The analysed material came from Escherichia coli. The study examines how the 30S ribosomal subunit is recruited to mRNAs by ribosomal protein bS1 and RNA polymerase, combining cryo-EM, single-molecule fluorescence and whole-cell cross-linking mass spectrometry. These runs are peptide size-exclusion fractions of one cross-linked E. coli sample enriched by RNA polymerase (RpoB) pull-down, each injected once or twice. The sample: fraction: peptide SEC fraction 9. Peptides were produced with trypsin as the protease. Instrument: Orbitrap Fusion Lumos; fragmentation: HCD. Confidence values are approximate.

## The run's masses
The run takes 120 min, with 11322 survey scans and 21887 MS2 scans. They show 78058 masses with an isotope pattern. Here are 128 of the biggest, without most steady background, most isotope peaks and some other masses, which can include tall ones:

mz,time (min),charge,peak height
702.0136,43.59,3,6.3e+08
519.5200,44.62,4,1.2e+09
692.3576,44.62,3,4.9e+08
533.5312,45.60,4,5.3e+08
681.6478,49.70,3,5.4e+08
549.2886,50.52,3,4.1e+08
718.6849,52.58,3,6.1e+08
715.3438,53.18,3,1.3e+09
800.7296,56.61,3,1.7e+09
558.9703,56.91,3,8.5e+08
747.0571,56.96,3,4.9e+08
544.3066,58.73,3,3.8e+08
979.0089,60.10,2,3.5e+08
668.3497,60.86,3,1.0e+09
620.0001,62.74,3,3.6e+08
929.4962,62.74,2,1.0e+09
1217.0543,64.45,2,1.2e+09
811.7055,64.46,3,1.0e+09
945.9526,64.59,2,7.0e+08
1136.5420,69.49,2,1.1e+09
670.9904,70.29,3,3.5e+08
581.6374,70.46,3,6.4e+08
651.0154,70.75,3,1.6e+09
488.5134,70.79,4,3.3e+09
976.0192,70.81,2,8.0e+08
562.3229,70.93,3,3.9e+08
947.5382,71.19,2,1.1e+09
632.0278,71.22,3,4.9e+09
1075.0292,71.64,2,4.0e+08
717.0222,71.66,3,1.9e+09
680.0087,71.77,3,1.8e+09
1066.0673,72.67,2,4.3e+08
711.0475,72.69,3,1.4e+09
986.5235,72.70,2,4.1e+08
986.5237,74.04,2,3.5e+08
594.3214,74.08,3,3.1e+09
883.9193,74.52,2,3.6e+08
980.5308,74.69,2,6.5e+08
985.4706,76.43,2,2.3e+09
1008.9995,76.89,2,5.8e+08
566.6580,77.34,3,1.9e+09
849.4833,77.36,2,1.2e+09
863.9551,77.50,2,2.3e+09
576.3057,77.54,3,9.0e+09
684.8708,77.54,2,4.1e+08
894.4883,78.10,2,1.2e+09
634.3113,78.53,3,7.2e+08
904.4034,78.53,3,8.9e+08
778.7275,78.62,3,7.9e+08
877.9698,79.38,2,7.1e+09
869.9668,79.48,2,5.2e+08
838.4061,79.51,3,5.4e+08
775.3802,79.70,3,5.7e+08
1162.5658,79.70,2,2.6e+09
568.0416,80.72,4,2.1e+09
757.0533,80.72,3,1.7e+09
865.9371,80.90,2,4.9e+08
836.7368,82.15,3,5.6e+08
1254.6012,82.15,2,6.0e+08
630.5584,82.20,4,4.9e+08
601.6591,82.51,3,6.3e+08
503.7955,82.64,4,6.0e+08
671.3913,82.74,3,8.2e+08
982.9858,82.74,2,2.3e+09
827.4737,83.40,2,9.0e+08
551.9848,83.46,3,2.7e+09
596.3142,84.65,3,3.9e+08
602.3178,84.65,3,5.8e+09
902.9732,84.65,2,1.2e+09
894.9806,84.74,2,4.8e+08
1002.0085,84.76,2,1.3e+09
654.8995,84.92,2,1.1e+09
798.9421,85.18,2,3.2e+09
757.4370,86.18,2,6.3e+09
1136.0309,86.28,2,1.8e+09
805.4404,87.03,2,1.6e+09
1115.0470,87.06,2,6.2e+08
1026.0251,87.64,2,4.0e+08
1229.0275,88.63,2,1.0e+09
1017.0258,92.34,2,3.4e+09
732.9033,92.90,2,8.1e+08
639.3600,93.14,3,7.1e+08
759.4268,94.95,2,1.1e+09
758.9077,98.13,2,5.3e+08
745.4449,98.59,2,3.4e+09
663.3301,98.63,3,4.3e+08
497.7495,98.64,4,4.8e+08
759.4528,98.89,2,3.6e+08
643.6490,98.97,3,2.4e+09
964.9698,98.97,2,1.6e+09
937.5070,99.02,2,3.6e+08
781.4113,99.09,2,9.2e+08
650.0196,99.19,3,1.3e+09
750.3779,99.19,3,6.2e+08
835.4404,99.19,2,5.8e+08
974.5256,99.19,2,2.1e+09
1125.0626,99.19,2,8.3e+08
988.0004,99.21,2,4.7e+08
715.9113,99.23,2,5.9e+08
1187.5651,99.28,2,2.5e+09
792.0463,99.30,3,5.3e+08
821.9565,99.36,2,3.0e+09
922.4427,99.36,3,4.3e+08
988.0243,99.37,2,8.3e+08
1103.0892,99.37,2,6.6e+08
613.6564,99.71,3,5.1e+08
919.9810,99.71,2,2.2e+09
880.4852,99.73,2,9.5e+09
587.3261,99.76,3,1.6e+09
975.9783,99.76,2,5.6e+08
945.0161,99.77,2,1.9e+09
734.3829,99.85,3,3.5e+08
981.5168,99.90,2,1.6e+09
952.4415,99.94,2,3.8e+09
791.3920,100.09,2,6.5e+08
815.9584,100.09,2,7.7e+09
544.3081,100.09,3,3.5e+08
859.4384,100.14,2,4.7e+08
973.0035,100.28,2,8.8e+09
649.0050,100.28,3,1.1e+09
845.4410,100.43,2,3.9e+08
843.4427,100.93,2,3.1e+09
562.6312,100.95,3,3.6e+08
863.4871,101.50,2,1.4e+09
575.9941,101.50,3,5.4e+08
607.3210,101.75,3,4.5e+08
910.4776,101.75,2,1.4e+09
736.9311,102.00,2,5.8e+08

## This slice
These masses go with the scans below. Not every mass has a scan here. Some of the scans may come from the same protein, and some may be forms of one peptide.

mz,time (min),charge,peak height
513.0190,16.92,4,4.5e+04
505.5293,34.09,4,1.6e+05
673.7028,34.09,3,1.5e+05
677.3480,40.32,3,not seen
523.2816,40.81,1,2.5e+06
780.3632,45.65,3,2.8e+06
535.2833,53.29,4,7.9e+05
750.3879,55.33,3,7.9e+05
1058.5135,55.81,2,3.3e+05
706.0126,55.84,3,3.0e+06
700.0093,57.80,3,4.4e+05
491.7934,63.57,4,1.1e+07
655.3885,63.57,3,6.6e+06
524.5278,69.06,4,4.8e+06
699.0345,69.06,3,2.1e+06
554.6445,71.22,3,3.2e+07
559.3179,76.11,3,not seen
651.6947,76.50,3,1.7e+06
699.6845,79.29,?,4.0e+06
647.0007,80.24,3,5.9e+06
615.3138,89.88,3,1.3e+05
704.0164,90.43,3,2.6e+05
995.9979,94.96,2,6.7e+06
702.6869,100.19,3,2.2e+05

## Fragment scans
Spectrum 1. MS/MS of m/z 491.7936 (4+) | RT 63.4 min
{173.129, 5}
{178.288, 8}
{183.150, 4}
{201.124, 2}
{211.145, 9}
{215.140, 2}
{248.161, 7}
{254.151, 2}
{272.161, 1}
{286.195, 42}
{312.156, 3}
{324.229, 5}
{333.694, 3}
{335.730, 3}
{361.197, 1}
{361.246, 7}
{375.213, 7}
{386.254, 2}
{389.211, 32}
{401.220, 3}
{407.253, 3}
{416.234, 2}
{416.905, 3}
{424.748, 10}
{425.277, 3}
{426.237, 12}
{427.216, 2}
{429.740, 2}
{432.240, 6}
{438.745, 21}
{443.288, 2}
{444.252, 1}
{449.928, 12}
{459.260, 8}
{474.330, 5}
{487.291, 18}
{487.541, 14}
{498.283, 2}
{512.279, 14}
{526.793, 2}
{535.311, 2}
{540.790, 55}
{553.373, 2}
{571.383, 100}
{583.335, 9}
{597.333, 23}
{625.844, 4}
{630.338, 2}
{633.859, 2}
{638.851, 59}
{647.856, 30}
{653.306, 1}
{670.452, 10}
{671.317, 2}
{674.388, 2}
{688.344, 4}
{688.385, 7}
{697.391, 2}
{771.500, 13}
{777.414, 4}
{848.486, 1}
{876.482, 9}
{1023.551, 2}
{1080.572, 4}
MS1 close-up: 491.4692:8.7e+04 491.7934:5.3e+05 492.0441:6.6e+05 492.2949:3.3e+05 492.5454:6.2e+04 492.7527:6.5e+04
Top candidate: RLHQNQVFGLTVPLITK
Confidence: secure
Peak annotations: {"y_2": 248.16, "y_3": 361.25, "y_4": 474.33, "y_5": 571.38, "y_5^2": 286.20, "y_6": 670.45, "y_6^2": 335.73, "y_7": 771.50, "y_7^2": 386.25, "b_3": 407.25, "b_4": 535.31, "b_6": 777.41, "b_6^2": 389.21, "b_7": 876.48, "b_7^2": 438.75, "b_8": 1023.55, "b_8^2": 512.28, "b_9": 1080.57, "b_9^2": 540.79, "b_10^2": 597.33, "b_11^2": 647.86, "b_11^3": 432.24, "b_12^2": 697.39, "y_5-18": 553.37, "b_7-18^2": 429.74, "b_11-18^2": 638.85, "b_12-18^2": 688.39, "a_7": 848.49, "precursor-18^4": 487.29, "precursor-17^4": 487.54, "int(TV-28)": 173.13, "int(PL-28)": 183.15, "int(TV)": 201.12, "int(PL)": 211.15, "int(LT)": 215.14, "int(GLT-18)": 254.15, "int(GLT)": 272.16, "int(PLI)": 324.23, "int(PLIT)": 425.28}

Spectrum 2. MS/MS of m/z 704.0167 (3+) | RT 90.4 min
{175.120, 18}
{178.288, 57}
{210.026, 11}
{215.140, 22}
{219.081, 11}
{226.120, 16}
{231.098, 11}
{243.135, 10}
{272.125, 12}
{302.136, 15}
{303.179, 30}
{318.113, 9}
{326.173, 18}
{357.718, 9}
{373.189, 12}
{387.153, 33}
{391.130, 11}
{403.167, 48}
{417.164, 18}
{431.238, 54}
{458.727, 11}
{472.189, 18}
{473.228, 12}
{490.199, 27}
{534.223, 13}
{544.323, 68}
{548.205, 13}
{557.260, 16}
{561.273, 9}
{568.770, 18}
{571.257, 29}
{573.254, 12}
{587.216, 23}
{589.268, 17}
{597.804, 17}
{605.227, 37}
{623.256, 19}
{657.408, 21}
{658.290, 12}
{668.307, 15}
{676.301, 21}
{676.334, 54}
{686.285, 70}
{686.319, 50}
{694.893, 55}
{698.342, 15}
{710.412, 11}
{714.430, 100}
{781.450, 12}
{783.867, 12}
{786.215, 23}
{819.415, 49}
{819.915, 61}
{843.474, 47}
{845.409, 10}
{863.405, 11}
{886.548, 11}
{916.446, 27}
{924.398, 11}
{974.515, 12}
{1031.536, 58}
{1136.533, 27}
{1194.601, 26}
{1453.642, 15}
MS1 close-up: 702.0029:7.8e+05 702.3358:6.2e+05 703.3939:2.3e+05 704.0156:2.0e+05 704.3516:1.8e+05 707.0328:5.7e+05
Top candidate: EITEPQFAYGMEGLLQQR
Confidence: secure
Peak annotations: {"y_1": 175.12, "y_2": 303.18, "y_3": 431.24, "y_4": 544.32, "y_5": 657.41, "y_6": 714.43, "y_6^2": 357.72, "y_7": 843.47, "y_8": 974.52, "y_9": 1031.54, "y_10": 1194.60, "y_10^2": 597.80, "y_14^2": 819.42, "b_2": 243.14, "b_4": 473.23, "b_6": 698.34, "b_7": 845.41, "b_8": 916.45, "b_10": 1136.53, "b_13": 1453.64, "b_3-18": 326.17, "a_2": 215.14, "int(PQ)": 226.12, "int(TE)": 231.10, "int(GME)": 318.11, "int(PQF)": 373.19, "y_14^2 13C": 819.92}

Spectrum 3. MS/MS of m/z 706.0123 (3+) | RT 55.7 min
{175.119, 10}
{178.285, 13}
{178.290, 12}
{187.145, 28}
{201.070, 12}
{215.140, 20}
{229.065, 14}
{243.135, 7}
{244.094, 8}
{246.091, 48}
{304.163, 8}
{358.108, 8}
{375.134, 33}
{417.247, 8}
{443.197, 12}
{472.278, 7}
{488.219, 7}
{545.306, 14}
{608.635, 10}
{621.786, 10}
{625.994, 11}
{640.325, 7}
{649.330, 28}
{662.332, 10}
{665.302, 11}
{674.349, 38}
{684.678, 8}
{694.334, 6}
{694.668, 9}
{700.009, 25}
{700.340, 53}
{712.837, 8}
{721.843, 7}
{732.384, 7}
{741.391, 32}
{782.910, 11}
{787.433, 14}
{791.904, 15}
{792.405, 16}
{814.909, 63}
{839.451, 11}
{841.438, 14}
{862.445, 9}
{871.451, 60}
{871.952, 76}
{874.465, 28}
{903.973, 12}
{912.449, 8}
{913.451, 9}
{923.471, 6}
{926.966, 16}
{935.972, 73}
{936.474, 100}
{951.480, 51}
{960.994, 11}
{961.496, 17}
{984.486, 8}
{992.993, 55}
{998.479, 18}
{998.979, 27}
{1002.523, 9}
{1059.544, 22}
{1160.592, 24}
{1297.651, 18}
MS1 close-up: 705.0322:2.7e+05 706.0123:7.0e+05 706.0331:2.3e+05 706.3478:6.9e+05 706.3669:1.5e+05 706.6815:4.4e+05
Top candidate: MNELM[Oxidation]ALHTGQSLEQIER
Confidence: secure
Peak annotations: {"y_1": 175.12, "y_2": 304.16, "y_3": 417.25, "y_4": 545.31, "y_5": 674.35, "y_6": 787.43, "y_7": 874.47, "y_8": 1002.52, "y_9": 1059.54, "y_10": 1160.59, "y_11": 1297.65, "y_11^2": 649.33, "y_13^2": 741.39, "y_14^2": 814.91, "y_15^2": 871.45, "y_16^2": 935.97, "y_17^2": 992.99, "y_17^3": 662.33, "b_2": 246.09, "b_3": 375.13, "b_4": 488.22, "b_11^2": 621.79, "b_12^2": 665.30, "b_13^2": 721.84, "y_11-18^2": 640.33, "y_13-18^2": 732.38, "y_14-64^2": 782.91, "y_15-64^2": 839.45, "y_15-18^2": 862.45, "y_16-64^2": 903.97, "y_16-18^2": 926.97, "y_17-64^2": 960.99, "y_17-17^2": 984.49, "b_2-17": 229.07, "b_3-17": 358.11, "b_13-18^2": 712.84, "precursor-64^3": 684.68, "precursor-18^3": 700.01, "precursor-17^3": 700.34, "int(EL-28)": 215.14, "int(EL)": 243.14, "int(NE)": 244.09, "y_15^2 13C": 871.95, "y_16^2 13C": 936.47, "y_17-64^2 13C": 961.50}

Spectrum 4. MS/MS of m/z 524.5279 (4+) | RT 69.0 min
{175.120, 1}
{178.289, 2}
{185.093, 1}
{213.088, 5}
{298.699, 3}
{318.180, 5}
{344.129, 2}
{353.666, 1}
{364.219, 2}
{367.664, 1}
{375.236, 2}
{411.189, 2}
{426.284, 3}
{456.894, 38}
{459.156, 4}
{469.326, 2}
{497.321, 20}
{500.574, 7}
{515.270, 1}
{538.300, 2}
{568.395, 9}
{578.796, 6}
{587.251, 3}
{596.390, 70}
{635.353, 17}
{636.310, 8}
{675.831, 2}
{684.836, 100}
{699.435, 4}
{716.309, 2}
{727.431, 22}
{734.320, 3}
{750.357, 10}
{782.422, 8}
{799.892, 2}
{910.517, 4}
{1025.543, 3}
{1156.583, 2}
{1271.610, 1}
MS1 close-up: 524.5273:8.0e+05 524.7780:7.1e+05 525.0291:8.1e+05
Top candidate: RGVLAVMPDMDKFPYTVR
Confidence: secure
Peak annotations: {"y_1": 175.12, "y_3": 375.24, "y_4": 538.30, "y_5": 635.35, "y_5^2": 318.18, "y_6": 782.42, "y_7": 910.52, "y_8": 1025.54, "y_9": 1156.58, "y_9^2": 578.80, "y_10": 1271.61, "y_10^2": 636.31, "y_11^2": 684.84, "y_11^3": 456.89, "y_12^2": 750.36, "y_12^3": 500.57, "y_13^2": 799.89, "b_4": 426.28, "b_5": 497.32, "b_6": 596.39, "b_6^2": 298.70, "b_7": 727.43, "b_7^2": 364.22, "y_11-18^2": 675.83, "a_5": 469.33, "a_6": 568.40, "a_7": 699.44, "int(PD-28)": 185.09, "int(PD)": 213.09, "int(MPD)": 344.13, "int(PDMD)": 459.16, "int(PDMDK)": 587.25, "int(PDMDKF)": 734.32}

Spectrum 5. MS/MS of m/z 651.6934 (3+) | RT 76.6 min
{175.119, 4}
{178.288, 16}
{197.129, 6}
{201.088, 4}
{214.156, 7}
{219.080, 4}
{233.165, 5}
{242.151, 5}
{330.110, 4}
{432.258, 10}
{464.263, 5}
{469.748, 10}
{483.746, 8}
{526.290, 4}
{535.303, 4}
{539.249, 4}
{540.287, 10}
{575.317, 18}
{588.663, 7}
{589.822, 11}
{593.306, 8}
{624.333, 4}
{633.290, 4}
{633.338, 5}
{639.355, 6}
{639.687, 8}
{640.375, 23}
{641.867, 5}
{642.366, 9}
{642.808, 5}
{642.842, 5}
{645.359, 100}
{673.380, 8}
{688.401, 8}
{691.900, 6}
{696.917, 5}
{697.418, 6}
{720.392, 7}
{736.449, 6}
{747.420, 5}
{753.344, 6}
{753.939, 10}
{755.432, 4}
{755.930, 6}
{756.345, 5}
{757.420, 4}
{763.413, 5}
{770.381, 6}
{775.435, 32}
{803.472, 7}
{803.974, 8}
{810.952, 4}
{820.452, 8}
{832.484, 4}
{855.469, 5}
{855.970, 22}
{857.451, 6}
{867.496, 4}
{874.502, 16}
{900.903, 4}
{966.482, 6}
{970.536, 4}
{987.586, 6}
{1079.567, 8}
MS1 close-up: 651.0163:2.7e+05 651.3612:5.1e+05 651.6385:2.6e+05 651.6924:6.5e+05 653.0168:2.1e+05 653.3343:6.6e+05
Top candidate: FSQQHQPLLVSLE[Methyl]SLGR
Confidence: probable
Peak annotations: {"y_1": 175.12, "y_4": 432.26, "y_5": 575.32, "y_6": 688.40, "y_7": 775.44, "y_8": 874.50, "y_9": 987.59, "b_6": 756.35, "b_8": 966.48, "b_8^2": 483.75, "b_9": 1079.57, "b_9^2": 540.29, "b_10^2": 589.82, "b_11^2": 633.34, "y_7-18": 757.42, "b_11-18^2": 624.33}

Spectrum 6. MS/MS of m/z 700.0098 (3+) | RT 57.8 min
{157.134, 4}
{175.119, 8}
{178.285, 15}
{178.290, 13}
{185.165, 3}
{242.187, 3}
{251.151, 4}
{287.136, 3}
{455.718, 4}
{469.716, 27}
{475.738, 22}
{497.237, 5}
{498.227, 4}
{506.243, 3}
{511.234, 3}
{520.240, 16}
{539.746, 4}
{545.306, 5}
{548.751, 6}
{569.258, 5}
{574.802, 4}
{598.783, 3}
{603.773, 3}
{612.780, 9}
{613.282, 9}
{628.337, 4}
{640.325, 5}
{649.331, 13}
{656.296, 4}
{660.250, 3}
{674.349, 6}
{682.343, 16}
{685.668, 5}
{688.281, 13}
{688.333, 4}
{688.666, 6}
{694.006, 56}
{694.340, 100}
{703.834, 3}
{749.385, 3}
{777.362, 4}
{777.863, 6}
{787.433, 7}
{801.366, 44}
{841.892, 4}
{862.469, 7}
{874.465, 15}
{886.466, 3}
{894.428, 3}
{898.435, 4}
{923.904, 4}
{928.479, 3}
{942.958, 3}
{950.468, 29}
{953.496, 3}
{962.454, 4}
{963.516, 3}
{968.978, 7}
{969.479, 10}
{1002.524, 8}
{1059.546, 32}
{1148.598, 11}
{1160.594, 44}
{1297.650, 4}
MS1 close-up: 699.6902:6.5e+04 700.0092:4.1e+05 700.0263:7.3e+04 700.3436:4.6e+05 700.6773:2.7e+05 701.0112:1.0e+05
Relative to scan 3, the neutral mass is about 18.01 Da lighter. Shared peaks include that scan's y_5, y_6, y_7, y_8, y_9, y_10, y_11 and y_11^2. Moved by the same mass, divided by the ion's charge: scan 3's b_11^2 to 612.78, b_12^2 to 656.30.
Top candidate: M[Oxidation]NE[Dehydrated]LMALHTGQSLEQIER
Confidence: uncertain
Competing matches: MNE[Dehydrated]LM[Oxidation]ALHTGQSLEQIER (outside chance)
Localization is not certain.
Peak annotations (best match): {"y_1": 175.12, "y_4": 545.31, "y_5": 674.35, "y_6": 787.43, "y_7": 874.47, "y_8": 1002.52, "y_9": 1059.55, "y_10": 1160.59, "y_11": 1297.65, "y_11^2": 649.33, "b_6": 688.28, "b_7": 801.37, "b_8^2": 469.72, "b_9^2": 520.24, "b_10^2": 548.75, "b_11^2": 612.78, "b_12^2": 656.30, "b_14^2": 777.36, "b_17^2": 962.45, "y_2-17": 287.14, "y_11-18^2": 640.33, "b_9-18^2": 511.23, "b_10-18^2": 539.75, "b_11-18^2": 603.77, "b_13-18^2": 703.83, "precursor-18^3": 694.01, "precursor-17^3": 694.34, "int(LH)": 251.15, "b_11^2 13C": 613.28, "b_14^2 13C": 777.86}

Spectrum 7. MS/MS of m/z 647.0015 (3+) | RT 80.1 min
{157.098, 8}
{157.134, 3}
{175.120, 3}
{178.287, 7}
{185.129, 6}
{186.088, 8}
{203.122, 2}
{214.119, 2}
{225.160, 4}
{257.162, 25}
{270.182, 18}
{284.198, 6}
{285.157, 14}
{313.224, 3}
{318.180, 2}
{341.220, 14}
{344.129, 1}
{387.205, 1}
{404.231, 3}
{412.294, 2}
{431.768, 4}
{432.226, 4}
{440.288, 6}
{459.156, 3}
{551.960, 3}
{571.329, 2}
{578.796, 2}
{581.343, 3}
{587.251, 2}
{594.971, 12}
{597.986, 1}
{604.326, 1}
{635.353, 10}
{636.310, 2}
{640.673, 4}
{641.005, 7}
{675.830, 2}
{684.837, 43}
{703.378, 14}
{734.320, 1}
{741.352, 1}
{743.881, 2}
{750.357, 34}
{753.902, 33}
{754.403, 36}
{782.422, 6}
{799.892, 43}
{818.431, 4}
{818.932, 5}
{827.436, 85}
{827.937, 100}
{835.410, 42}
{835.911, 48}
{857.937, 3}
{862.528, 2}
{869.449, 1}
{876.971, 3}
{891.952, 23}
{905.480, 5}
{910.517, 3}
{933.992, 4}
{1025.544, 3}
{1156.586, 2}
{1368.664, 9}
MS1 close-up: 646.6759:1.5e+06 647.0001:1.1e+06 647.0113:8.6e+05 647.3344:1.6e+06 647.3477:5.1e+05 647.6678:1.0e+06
Relative to scan 4, the neutral mass is about 156.10 Da lighter. Shared peaks include that scan's y_7, y_8, y_9, y_9^2, y_10^2, y_11^2, y_12^2 and y_13^2. Shifted by that mass: scan 4's b_4 to 270.18 (b_3 here), b_5 to 341.22 (b_4 here), b_6 to 440.29 (b_5 here), b_7 to 571.33 (b_6 here).
Top candidate: GVLAVMPDMDKFPYTVR
Confidence: secure
Peak annotations: {"y_1": 175.12, "y_5": 635.35, "y_5^2": 318.18, "y_6": 782.42, "y_7": 910.52, "y_8": 1025.54, "y_9": 1156.59, "y_9^2": 578.80, "y_10^2": 636.31, "y_11": 1368.66, "y_11^2": 684.84, "y_12^2": 750.36, "y_13^2": 799.89, "y_14^2": 835.41, "y_15^2": 891.95, "y_15^3": 594.97, "b_2": 157.10, "b_3": 270.18, "b_4": 341.22, "b_5": 440.29, "b_6": 571.33, "y_2-17": 257.16, "y_11-18^2": 675.83, "y_12-18^2": 741.35, "a_4": 313.22, "a_5": 412.29, "int(LA-28)": 157.13, "int(LA)": 185.13, "int(VLA)": 284.20, "int(MPD)": 344.13, "int(PDMD)": 459.16, "int(PDMDK)": 587.25, "int(PDMDKF)": 734.32, "y_14^2 13C": 835.91}
Probably mixed in: AGGVFTDEAIDAYIALRR (3+), giving b_3 186.09, b_4 285.16, b_5 432.23, y_7 862.53

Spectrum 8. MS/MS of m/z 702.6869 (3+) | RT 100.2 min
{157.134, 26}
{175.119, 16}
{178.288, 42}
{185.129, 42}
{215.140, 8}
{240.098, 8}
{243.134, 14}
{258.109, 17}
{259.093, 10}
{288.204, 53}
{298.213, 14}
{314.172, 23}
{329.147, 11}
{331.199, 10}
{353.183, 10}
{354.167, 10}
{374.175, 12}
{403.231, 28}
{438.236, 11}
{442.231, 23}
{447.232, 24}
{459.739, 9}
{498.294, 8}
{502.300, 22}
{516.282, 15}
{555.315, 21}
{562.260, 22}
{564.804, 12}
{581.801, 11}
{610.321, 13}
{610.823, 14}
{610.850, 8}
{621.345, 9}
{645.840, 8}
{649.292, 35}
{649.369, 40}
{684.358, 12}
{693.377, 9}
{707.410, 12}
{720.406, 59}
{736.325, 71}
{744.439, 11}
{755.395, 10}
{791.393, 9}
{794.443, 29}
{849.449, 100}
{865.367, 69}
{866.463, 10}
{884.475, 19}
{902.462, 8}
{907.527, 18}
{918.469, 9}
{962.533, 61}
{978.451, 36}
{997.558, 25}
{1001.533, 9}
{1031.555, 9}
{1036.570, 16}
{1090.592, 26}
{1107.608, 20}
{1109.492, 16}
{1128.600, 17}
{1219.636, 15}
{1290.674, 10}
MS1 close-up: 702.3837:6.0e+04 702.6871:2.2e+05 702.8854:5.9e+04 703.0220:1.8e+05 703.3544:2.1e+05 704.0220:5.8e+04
Top candidate: EEILQSLALMLESSDGSQR
Confidence: secure
Peak annotations: {"y_1": 175.12, "y_4": 447.23, "y_5": 562.26, "y_6": 649.29, "y_7": 736.33, "y_8": 865.37, "y_9": 978.45, "y_10": 1109.49, "b_2": 259.09, "b_8": 884.48, "b_9": 997.56, "b_10": 1128.60, "b_3-18": 354.17, "b_8-18": 866.46, "int(LAL)": 298.21, "int(MLE)": 374.18}

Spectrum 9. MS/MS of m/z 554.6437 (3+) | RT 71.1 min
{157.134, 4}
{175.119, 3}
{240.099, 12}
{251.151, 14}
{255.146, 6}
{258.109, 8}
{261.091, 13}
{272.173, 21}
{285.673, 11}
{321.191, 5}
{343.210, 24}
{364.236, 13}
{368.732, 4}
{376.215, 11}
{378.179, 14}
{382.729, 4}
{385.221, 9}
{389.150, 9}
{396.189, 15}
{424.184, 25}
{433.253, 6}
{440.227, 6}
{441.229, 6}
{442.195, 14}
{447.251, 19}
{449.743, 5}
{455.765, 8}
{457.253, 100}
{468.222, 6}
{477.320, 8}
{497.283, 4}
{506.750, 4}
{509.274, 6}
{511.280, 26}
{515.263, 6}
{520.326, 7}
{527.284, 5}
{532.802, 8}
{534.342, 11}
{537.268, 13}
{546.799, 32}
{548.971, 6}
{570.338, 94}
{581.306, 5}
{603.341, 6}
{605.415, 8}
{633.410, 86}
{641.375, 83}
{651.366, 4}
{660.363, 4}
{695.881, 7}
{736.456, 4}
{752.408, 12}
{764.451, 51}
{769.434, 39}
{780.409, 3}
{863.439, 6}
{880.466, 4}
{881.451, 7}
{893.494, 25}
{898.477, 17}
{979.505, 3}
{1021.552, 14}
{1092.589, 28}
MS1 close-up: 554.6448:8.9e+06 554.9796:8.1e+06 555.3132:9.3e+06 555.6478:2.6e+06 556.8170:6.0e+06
Top candidate: LHILGVMEQAINAPR
Confidence: secure
Peak annotations: {"y_1": 175.12, "y_2": 272.17, "y_3": 343.21, "y_4": 457.25, "y_5": 570.34, "y_5^2": 285.67, "y_6": 641.38, "y_6^2": 321.19, "y_7": 769.43, "y_7^2": 385.22, "y_8": 898.48, "y_8^2": 449.74, "y_9^2": 515.26, "b_2": 251.15, "b_3": 364.24, "b_4": 477.32, "b_5": 534.34, "b_6": 633.41, "b_7": 764.45, "b_7^2": 382.73, "b_8": 893.49, "b_8^2": 447.25, "b_9": 1021.55, "b_9^2": 511.28, "b_10": 1092.59, "b_10^2": 546.80, "b_11^2": 603.34, "b_12^2": 660.36, "b_13^2": 695.88, "y_2-17": 255.15, "y_4-17": 440.23, "y_7-17": 752.41, "y_8-18": 880.47, "y_8-17": 881.45, "y_8-17^2": 441.23, "y_9-17^2": 506.75, "a_6": 605.42, "a_7": 736.46, "precursor-17^3": 548.97, "int(EQ-18)": 240.10, "int(EQ)": 258.11, "int(ME)": 261.09, "int(MEQ)": 389.15}

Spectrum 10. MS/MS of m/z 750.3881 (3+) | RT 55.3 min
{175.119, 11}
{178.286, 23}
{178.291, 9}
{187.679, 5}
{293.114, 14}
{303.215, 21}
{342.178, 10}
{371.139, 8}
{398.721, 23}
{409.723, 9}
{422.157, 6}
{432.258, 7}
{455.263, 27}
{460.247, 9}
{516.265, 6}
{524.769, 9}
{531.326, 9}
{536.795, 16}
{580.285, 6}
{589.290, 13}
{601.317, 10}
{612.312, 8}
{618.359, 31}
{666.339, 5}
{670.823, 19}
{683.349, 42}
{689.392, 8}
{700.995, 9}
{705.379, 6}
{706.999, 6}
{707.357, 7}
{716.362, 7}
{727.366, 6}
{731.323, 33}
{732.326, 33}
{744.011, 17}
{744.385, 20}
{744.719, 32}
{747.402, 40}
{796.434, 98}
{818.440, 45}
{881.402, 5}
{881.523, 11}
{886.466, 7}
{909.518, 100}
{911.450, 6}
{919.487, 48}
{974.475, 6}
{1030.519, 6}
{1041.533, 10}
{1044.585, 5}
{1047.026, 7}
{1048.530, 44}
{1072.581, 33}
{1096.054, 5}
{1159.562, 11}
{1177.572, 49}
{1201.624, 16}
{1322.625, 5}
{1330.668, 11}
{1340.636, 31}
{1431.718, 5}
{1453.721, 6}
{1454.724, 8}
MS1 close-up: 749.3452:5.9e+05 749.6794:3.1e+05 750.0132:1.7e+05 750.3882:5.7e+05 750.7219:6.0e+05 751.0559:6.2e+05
Top candidate: RPASEAALLYEETAESVEKR
Confidence: secure
Peak annotations: {"y_1": 175.12, "y_2": 303.22, "y_3": 432.26, "y_4": 531.33, "y_5": 618.36, "y_6": 747.40, "y_7": 818.44, "y_7^2": 409.72, "y_8": 919.49, "y_8^2": 460.25, "y_9": 1048.53, "y_9^2": 524.77, "y_10": 1177.57, "y_10^2": 589.29, "y_11": 1340.64, "y_11^2": 670.82, "y_12": 1453.72, "y_12^2": 727.37, "y_19^2": 1047.03, "b_6": 612.31, "b_7": 683.35, "b_7^2": 342.18, "b_8": 796.43, "b_8^2": 398.72, "b_9": 909.52, "b_9^2": 455.26, "b_10": 1072.58, "b_10^2": 536.80, "b_11": 1201.62, "b_11^2": 601.32, "b_12": 1330.67, "b_13": 1431.72, "b_13^2": 716.36, "y_9-18": 1030.52, "y_10-18": 1159.56, "y_10-18^2": 580.29, "y_11-18": 1322.63, "b_13-18^2": 707.36, "a_9": 881.52, "a_10": 1044.59, "precursor-18^3": 744.39, "precursor-17^3": 744.72, "int(YE)": 293.11, "int(YEE)": 422.16, "y_12 13C": 1454.72}

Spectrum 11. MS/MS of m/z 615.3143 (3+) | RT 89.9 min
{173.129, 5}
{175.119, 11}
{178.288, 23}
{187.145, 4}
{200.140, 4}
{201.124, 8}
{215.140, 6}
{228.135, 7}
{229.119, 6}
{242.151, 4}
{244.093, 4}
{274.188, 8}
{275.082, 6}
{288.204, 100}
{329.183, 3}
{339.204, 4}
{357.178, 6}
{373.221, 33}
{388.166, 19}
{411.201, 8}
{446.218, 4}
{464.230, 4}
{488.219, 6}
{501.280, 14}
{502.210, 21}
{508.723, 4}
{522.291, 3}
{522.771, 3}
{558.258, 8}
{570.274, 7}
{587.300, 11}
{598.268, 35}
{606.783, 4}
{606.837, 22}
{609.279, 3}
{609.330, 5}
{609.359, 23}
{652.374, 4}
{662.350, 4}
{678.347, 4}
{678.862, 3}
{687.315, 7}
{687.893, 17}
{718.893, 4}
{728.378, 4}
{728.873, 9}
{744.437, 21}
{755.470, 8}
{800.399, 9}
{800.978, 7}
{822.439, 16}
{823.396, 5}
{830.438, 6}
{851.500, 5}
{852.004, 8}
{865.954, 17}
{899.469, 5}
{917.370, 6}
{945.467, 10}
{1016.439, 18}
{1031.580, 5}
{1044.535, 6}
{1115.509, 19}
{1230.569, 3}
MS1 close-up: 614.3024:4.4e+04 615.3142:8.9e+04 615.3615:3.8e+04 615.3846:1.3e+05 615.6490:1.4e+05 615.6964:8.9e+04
Top candidate: GADLMQALVDSELQPSR[Methyl]
Confidence: favoured
Peak annotations: {"y_3": 373.22, "y_4": 501.28, "y_7": 830.44, "y_8": 945.47, "y_9": 1044.54, "y_9^2": 522.77, "y_12^2": 678.86, "b_3": 244.09, "b_4": 357.18, "b_5": 488.22, "b_7": 687.32, "b_8": 800.40, "b_9": 899.47, "b_12": 1230.57, "y_8-18^2": 464.23, "b_6-18": 598.27, "a_4": 329.18, "int(LQP)": 339.20}

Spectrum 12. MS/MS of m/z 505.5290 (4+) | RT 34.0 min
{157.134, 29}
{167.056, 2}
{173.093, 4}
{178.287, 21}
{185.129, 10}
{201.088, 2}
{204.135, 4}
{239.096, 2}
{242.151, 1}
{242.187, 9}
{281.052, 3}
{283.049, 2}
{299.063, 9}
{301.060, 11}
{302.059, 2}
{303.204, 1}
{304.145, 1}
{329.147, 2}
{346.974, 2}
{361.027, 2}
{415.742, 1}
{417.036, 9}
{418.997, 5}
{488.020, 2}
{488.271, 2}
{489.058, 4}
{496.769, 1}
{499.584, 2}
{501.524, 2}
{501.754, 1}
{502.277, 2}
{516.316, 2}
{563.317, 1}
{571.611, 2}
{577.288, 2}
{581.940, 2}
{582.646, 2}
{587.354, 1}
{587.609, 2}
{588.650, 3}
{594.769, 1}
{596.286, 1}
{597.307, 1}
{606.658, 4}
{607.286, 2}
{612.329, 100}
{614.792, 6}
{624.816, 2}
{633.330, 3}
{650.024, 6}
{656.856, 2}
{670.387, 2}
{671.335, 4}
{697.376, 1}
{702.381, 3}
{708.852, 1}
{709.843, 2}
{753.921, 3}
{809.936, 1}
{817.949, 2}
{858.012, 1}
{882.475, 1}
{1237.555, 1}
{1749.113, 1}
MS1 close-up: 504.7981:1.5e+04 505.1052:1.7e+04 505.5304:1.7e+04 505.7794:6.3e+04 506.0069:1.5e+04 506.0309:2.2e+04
Top candidate: AIAEQLKYTGNKDAAAAVGK
Confidence: secure
Peak annotations: {"y_2": 204.14, "y_3": 303.20, "y_6": 516.32, "y_7": 587.35, "y_8": 702.38, "y_9^2": 415.74, "y_13^2": 633.33, "y_14^2": 697.38, "y_15^2": 753.92, "y_16^2": 817.95, "y_17^2": 882.48, "y_17^3": 588.65, "y_18^3": 612.33, "y_19^3": 650.02, "b_2": 185.13, "y_13-17^2": 624.82, "a_2": 157.13, "int(AE-28)": 173.09, "int(AE)": 201.09, "int(QL)": 242.15, "int(LK)": 242.19, "int(AEQ)": 329.15}

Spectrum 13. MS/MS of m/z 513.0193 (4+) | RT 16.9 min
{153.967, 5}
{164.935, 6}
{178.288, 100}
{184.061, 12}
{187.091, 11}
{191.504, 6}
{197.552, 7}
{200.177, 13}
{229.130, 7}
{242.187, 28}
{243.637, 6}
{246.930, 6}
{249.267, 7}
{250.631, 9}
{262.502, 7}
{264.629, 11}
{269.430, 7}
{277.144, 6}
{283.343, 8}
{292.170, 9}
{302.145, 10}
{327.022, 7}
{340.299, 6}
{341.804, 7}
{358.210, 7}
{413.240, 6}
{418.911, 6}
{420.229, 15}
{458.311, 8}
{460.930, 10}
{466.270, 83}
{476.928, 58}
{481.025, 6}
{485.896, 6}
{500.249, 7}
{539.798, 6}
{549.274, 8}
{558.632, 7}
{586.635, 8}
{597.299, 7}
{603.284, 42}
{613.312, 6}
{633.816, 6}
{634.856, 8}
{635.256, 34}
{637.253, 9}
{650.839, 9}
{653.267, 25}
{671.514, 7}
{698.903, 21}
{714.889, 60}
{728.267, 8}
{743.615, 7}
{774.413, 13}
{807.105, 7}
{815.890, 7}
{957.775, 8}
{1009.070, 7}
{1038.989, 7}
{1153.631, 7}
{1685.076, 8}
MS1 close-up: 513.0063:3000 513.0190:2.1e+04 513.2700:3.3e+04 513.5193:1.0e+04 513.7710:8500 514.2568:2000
Top candidate: no peptide assigned

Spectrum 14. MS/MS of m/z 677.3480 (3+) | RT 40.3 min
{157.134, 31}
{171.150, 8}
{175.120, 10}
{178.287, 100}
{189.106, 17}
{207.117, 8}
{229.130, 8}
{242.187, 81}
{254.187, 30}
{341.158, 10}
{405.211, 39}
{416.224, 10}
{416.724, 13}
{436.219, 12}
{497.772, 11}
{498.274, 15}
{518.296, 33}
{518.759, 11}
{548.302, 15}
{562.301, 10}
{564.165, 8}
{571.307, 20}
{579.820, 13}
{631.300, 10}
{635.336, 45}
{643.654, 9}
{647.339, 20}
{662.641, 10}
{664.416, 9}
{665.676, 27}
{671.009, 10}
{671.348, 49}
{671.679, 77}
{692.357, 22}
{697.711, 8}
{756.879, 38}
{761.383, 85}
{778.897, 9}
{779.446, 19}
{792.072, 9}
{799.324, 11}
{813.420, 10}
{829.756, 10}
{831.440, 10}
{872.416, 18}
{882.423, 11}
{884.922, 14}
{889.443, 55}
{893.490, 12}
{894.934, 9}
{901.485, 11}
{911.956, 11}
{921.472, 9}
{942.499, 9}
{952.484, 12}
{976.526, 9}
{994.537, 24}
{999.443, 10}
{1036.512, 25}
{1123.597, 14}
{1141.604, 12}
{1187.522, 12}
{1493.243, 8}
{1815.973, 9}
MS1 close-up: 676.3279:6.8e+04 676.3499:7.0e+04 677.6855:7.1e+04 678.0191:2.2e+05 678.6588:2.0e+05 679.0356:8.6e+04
Top candidate: IKHTAIDGGTFQNEITD[Methyl]R
Confidence: probable
Peak annotations: {"y_1": 175.12, "y_3": 405.21, "y_4": 518.30, "y_5": 647.34, "y_6": 761.38, "y_7": 889.44, "y_8": 1036.51, "y_8^2": 518.76, "y_16^2": 894.93, "b_2": 242.19, "b_6": 664.42, "b_7": 779.45, "b_9": 893.49, "b_10": 994.54, "b_10^2": 497.77, "b_11": 1141.60, "b_11^2": 571.31, "b_12^2": 635.34, "b_13^2": 692.36, "b_14^2": 756.88, "b_15^2": 813.42, "y_7-17": 872.42, "y_7-18^2": 436.22, "b_10-18": 976.53, "b_11-18": 1123.60, "b_11-18^2": 562.30, "precursor-18^3": 671.35, "precursor-17^3": 671.68}

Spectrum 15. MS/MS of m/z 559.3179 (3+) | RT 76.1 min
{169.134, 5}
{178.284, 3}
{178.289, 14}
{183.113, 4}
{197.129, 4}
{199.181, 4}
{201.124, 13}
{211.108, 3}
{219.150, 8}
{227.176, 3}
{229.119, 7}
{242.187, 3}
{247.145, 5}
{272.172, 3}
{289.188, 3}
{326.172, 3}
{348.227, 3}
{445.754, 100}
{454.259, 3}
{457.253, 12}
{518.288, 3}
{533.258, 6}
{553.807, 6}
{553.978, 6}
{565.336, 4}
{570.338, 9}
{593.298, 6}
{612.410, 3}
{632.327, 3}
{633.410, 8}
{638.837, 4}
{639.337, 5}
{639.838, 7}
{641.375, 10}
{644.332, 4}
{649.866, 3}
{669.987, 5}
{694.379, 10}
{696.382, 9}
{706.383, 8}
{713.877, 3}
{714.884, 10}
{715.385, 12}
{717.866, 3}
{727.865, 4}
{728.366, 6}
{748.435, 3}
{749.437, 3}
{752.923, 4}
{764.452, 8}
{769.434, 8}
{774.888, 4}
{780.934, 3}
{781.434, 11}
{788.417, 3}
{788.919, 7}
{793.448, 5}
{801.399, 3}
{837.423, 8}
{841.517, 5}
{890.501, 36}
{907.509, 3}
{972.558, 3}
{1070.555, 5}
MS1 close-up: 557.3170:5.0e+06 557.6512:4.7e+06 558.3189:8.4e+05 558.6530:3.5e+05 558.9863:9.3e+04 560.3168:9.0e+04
Relative to scan 9, this peptide measures about 14.02 Da heavier. The peaks in common include scan 9's b_6, b_7, y_2, y_4, y_5, y_6 and y_7. Shifted by that mass, divided by the ion's charge: scan 9's b_8 to 907.51, b_8^2 to 454.26, b_9^2 to 518.29, b_10^2 to 553.81.
Top candidate: LHILGVME[Methyl]QAINAPR
Confidence: probable
Peak annotations: {"y_2": 272.17, "y_4": 457.25, "y_5": 570.34, "y_6": 641.38, "y_7": 769.43, "b_6": 633.41, "b_7": 764.45, "b_8": 907.51, "b_8^2": 454.26, "b_9^2": 518.29, "b_10^2": 553.81, "b_13-17^2": 694.38}

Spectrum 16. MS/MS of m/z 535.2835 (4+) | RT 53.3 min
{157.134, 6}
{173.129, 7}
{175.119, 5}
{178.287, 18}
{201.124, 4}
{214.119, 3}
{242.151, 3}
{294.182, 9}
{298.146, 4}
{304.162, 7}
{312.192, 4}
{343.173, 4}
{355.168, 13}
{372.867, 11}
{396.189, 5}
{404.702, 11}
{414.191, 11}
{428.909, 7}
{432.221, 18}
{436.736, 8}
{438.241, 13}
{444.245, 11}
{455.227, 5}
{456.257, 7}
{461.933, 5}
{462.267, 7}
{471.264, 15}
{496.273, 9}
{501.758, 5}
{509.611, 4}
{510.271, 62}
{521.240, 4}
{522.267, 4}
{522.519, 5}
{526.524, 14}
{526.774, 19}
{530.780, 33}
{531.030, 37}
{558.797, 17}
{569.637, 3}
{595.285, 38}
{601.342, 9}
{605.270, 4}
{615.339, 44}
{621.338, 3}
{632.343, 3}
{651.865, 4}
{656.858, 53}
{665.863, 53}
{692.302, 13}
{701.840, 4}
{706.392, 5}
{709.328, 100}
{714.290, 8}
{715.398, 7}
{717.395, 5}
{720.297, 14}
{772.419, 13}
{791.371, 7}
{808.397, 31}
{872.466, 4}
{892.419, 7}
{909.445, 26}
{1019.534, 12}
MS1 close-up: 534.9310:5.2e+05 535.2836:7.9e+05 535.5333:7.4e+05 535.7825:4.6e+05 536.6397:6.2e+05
Top candidate: KAKPGQDFFPLTVNYQER
Confidence: secure
Peak annotations: {"y_1": 175.12, "y_2": 304.16, "y_3": 432.22, "y_4": 595.29, "y_4^2": 298.15, "y_5": 709.33, "y_5^2": 355.17, "y_6": 808.40, "y_6^2": 404.70, "y_7": 909.45, "y_7^2": 455.23, "b_8": 872.47, "b_8^2": 436.74, "b_9": 1019.53, "b_9^2": 510.27, "b_10^2": 558.80, "b_10^3": 372.87, "b_11^2": 615.34, "b_12^2": 665.86, "b_12^3": 444.25, "b_13^2": 715.40, "b_14^2": 772.42, "b_15^3": 569.64, "y_5-17": 692.30, "y_6-17": 791.37, "y_6-17^2": 396.19, "y_7-17": 892.42, "b_9-17^2": 501.76, "b_12-18^2": 656.86, "b_13-18^2": 706.39, "precursor-18^4": 530.78, "precursor-17^4": 531.03, "int(TV-28)": 173.13, "int(TV)": 201.12, "int(VN)": 214.12, "int(PLT-18)": 294.18, "int(PLT)": 312.19}

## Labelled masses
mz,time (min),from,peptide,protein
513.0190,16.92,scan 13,no label,-
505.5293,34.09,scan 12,AIAEQLKYTGNKDAAAAVGK,rplR
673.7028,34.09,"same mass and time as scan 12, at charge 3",AIAEQLKYTGNKDAAAAVGK,rplR
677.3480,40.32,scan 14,IKHTAIDGGTFQNEITD[Methyl]R,ahpF
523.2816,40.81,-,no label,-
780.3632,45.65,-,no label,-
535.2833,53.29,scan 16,KAKPGQDFFPLTVNYQER,pnp
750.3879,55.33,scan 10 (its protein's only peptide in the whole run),RPASEAALLYEETAESVEKR,hslR (rests on one peptide)
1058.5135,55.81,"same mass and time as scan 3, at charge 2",MNELM[Oxidation]ALHTGQSLEQIER,clpP
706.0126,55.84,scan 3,MNELM[Oxidation]ALHTGQSLEQIER,clpP
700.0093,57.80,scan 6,M[Oxidation]NE[Dehydrated]LMALHTGQSLEQIER (uncertain),"clpP, if the peptide is right"
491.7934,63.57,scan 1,RLHQNQVFGLTVPLITK,tyrS
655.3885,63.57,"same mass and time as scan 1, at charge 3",RLHQNQVFGLTVPLITK,tyrS
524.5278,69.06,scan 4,RGVLAVMPDMDKFPYTVR,pnp
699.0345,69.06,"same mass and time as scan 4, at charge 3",RGVLAVMPDMDKFPYTVR,pnp
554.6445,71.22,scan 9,LHILGVMEQAINAPR,pnp
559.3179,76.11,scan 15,LHILGVME[Methyl]QAINAPR,pnp
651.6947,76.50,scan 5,FSQQHQPLLVSLE[Methyl]SLGR,phoU
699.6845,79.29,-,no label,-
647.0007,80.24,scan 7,GVLAVMPDMDKFPYTVR,pnp
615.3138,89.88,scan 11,GADLMQALVDSELQPSR[Methyl] (uncertain),"tyrS, if the peptide is right"
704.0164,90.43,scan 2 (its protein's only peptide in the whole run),EITEPQFAYGMEGLLQQR,glgA (rests on one peptide)
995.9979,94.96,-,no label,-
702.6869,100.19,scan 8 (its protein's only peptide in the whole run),EEILQSLALMLESSDGSQR,slmA (rests on one peptide)

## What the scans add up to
- Scans 4, 7, 9, 15 and 16: 4 peptides of Polyribonucleotide nucleotidyltransferase (pnp, Q8X9M3). These scans cover residues 49-66, 409-426 and 531-545 of its 711 residues.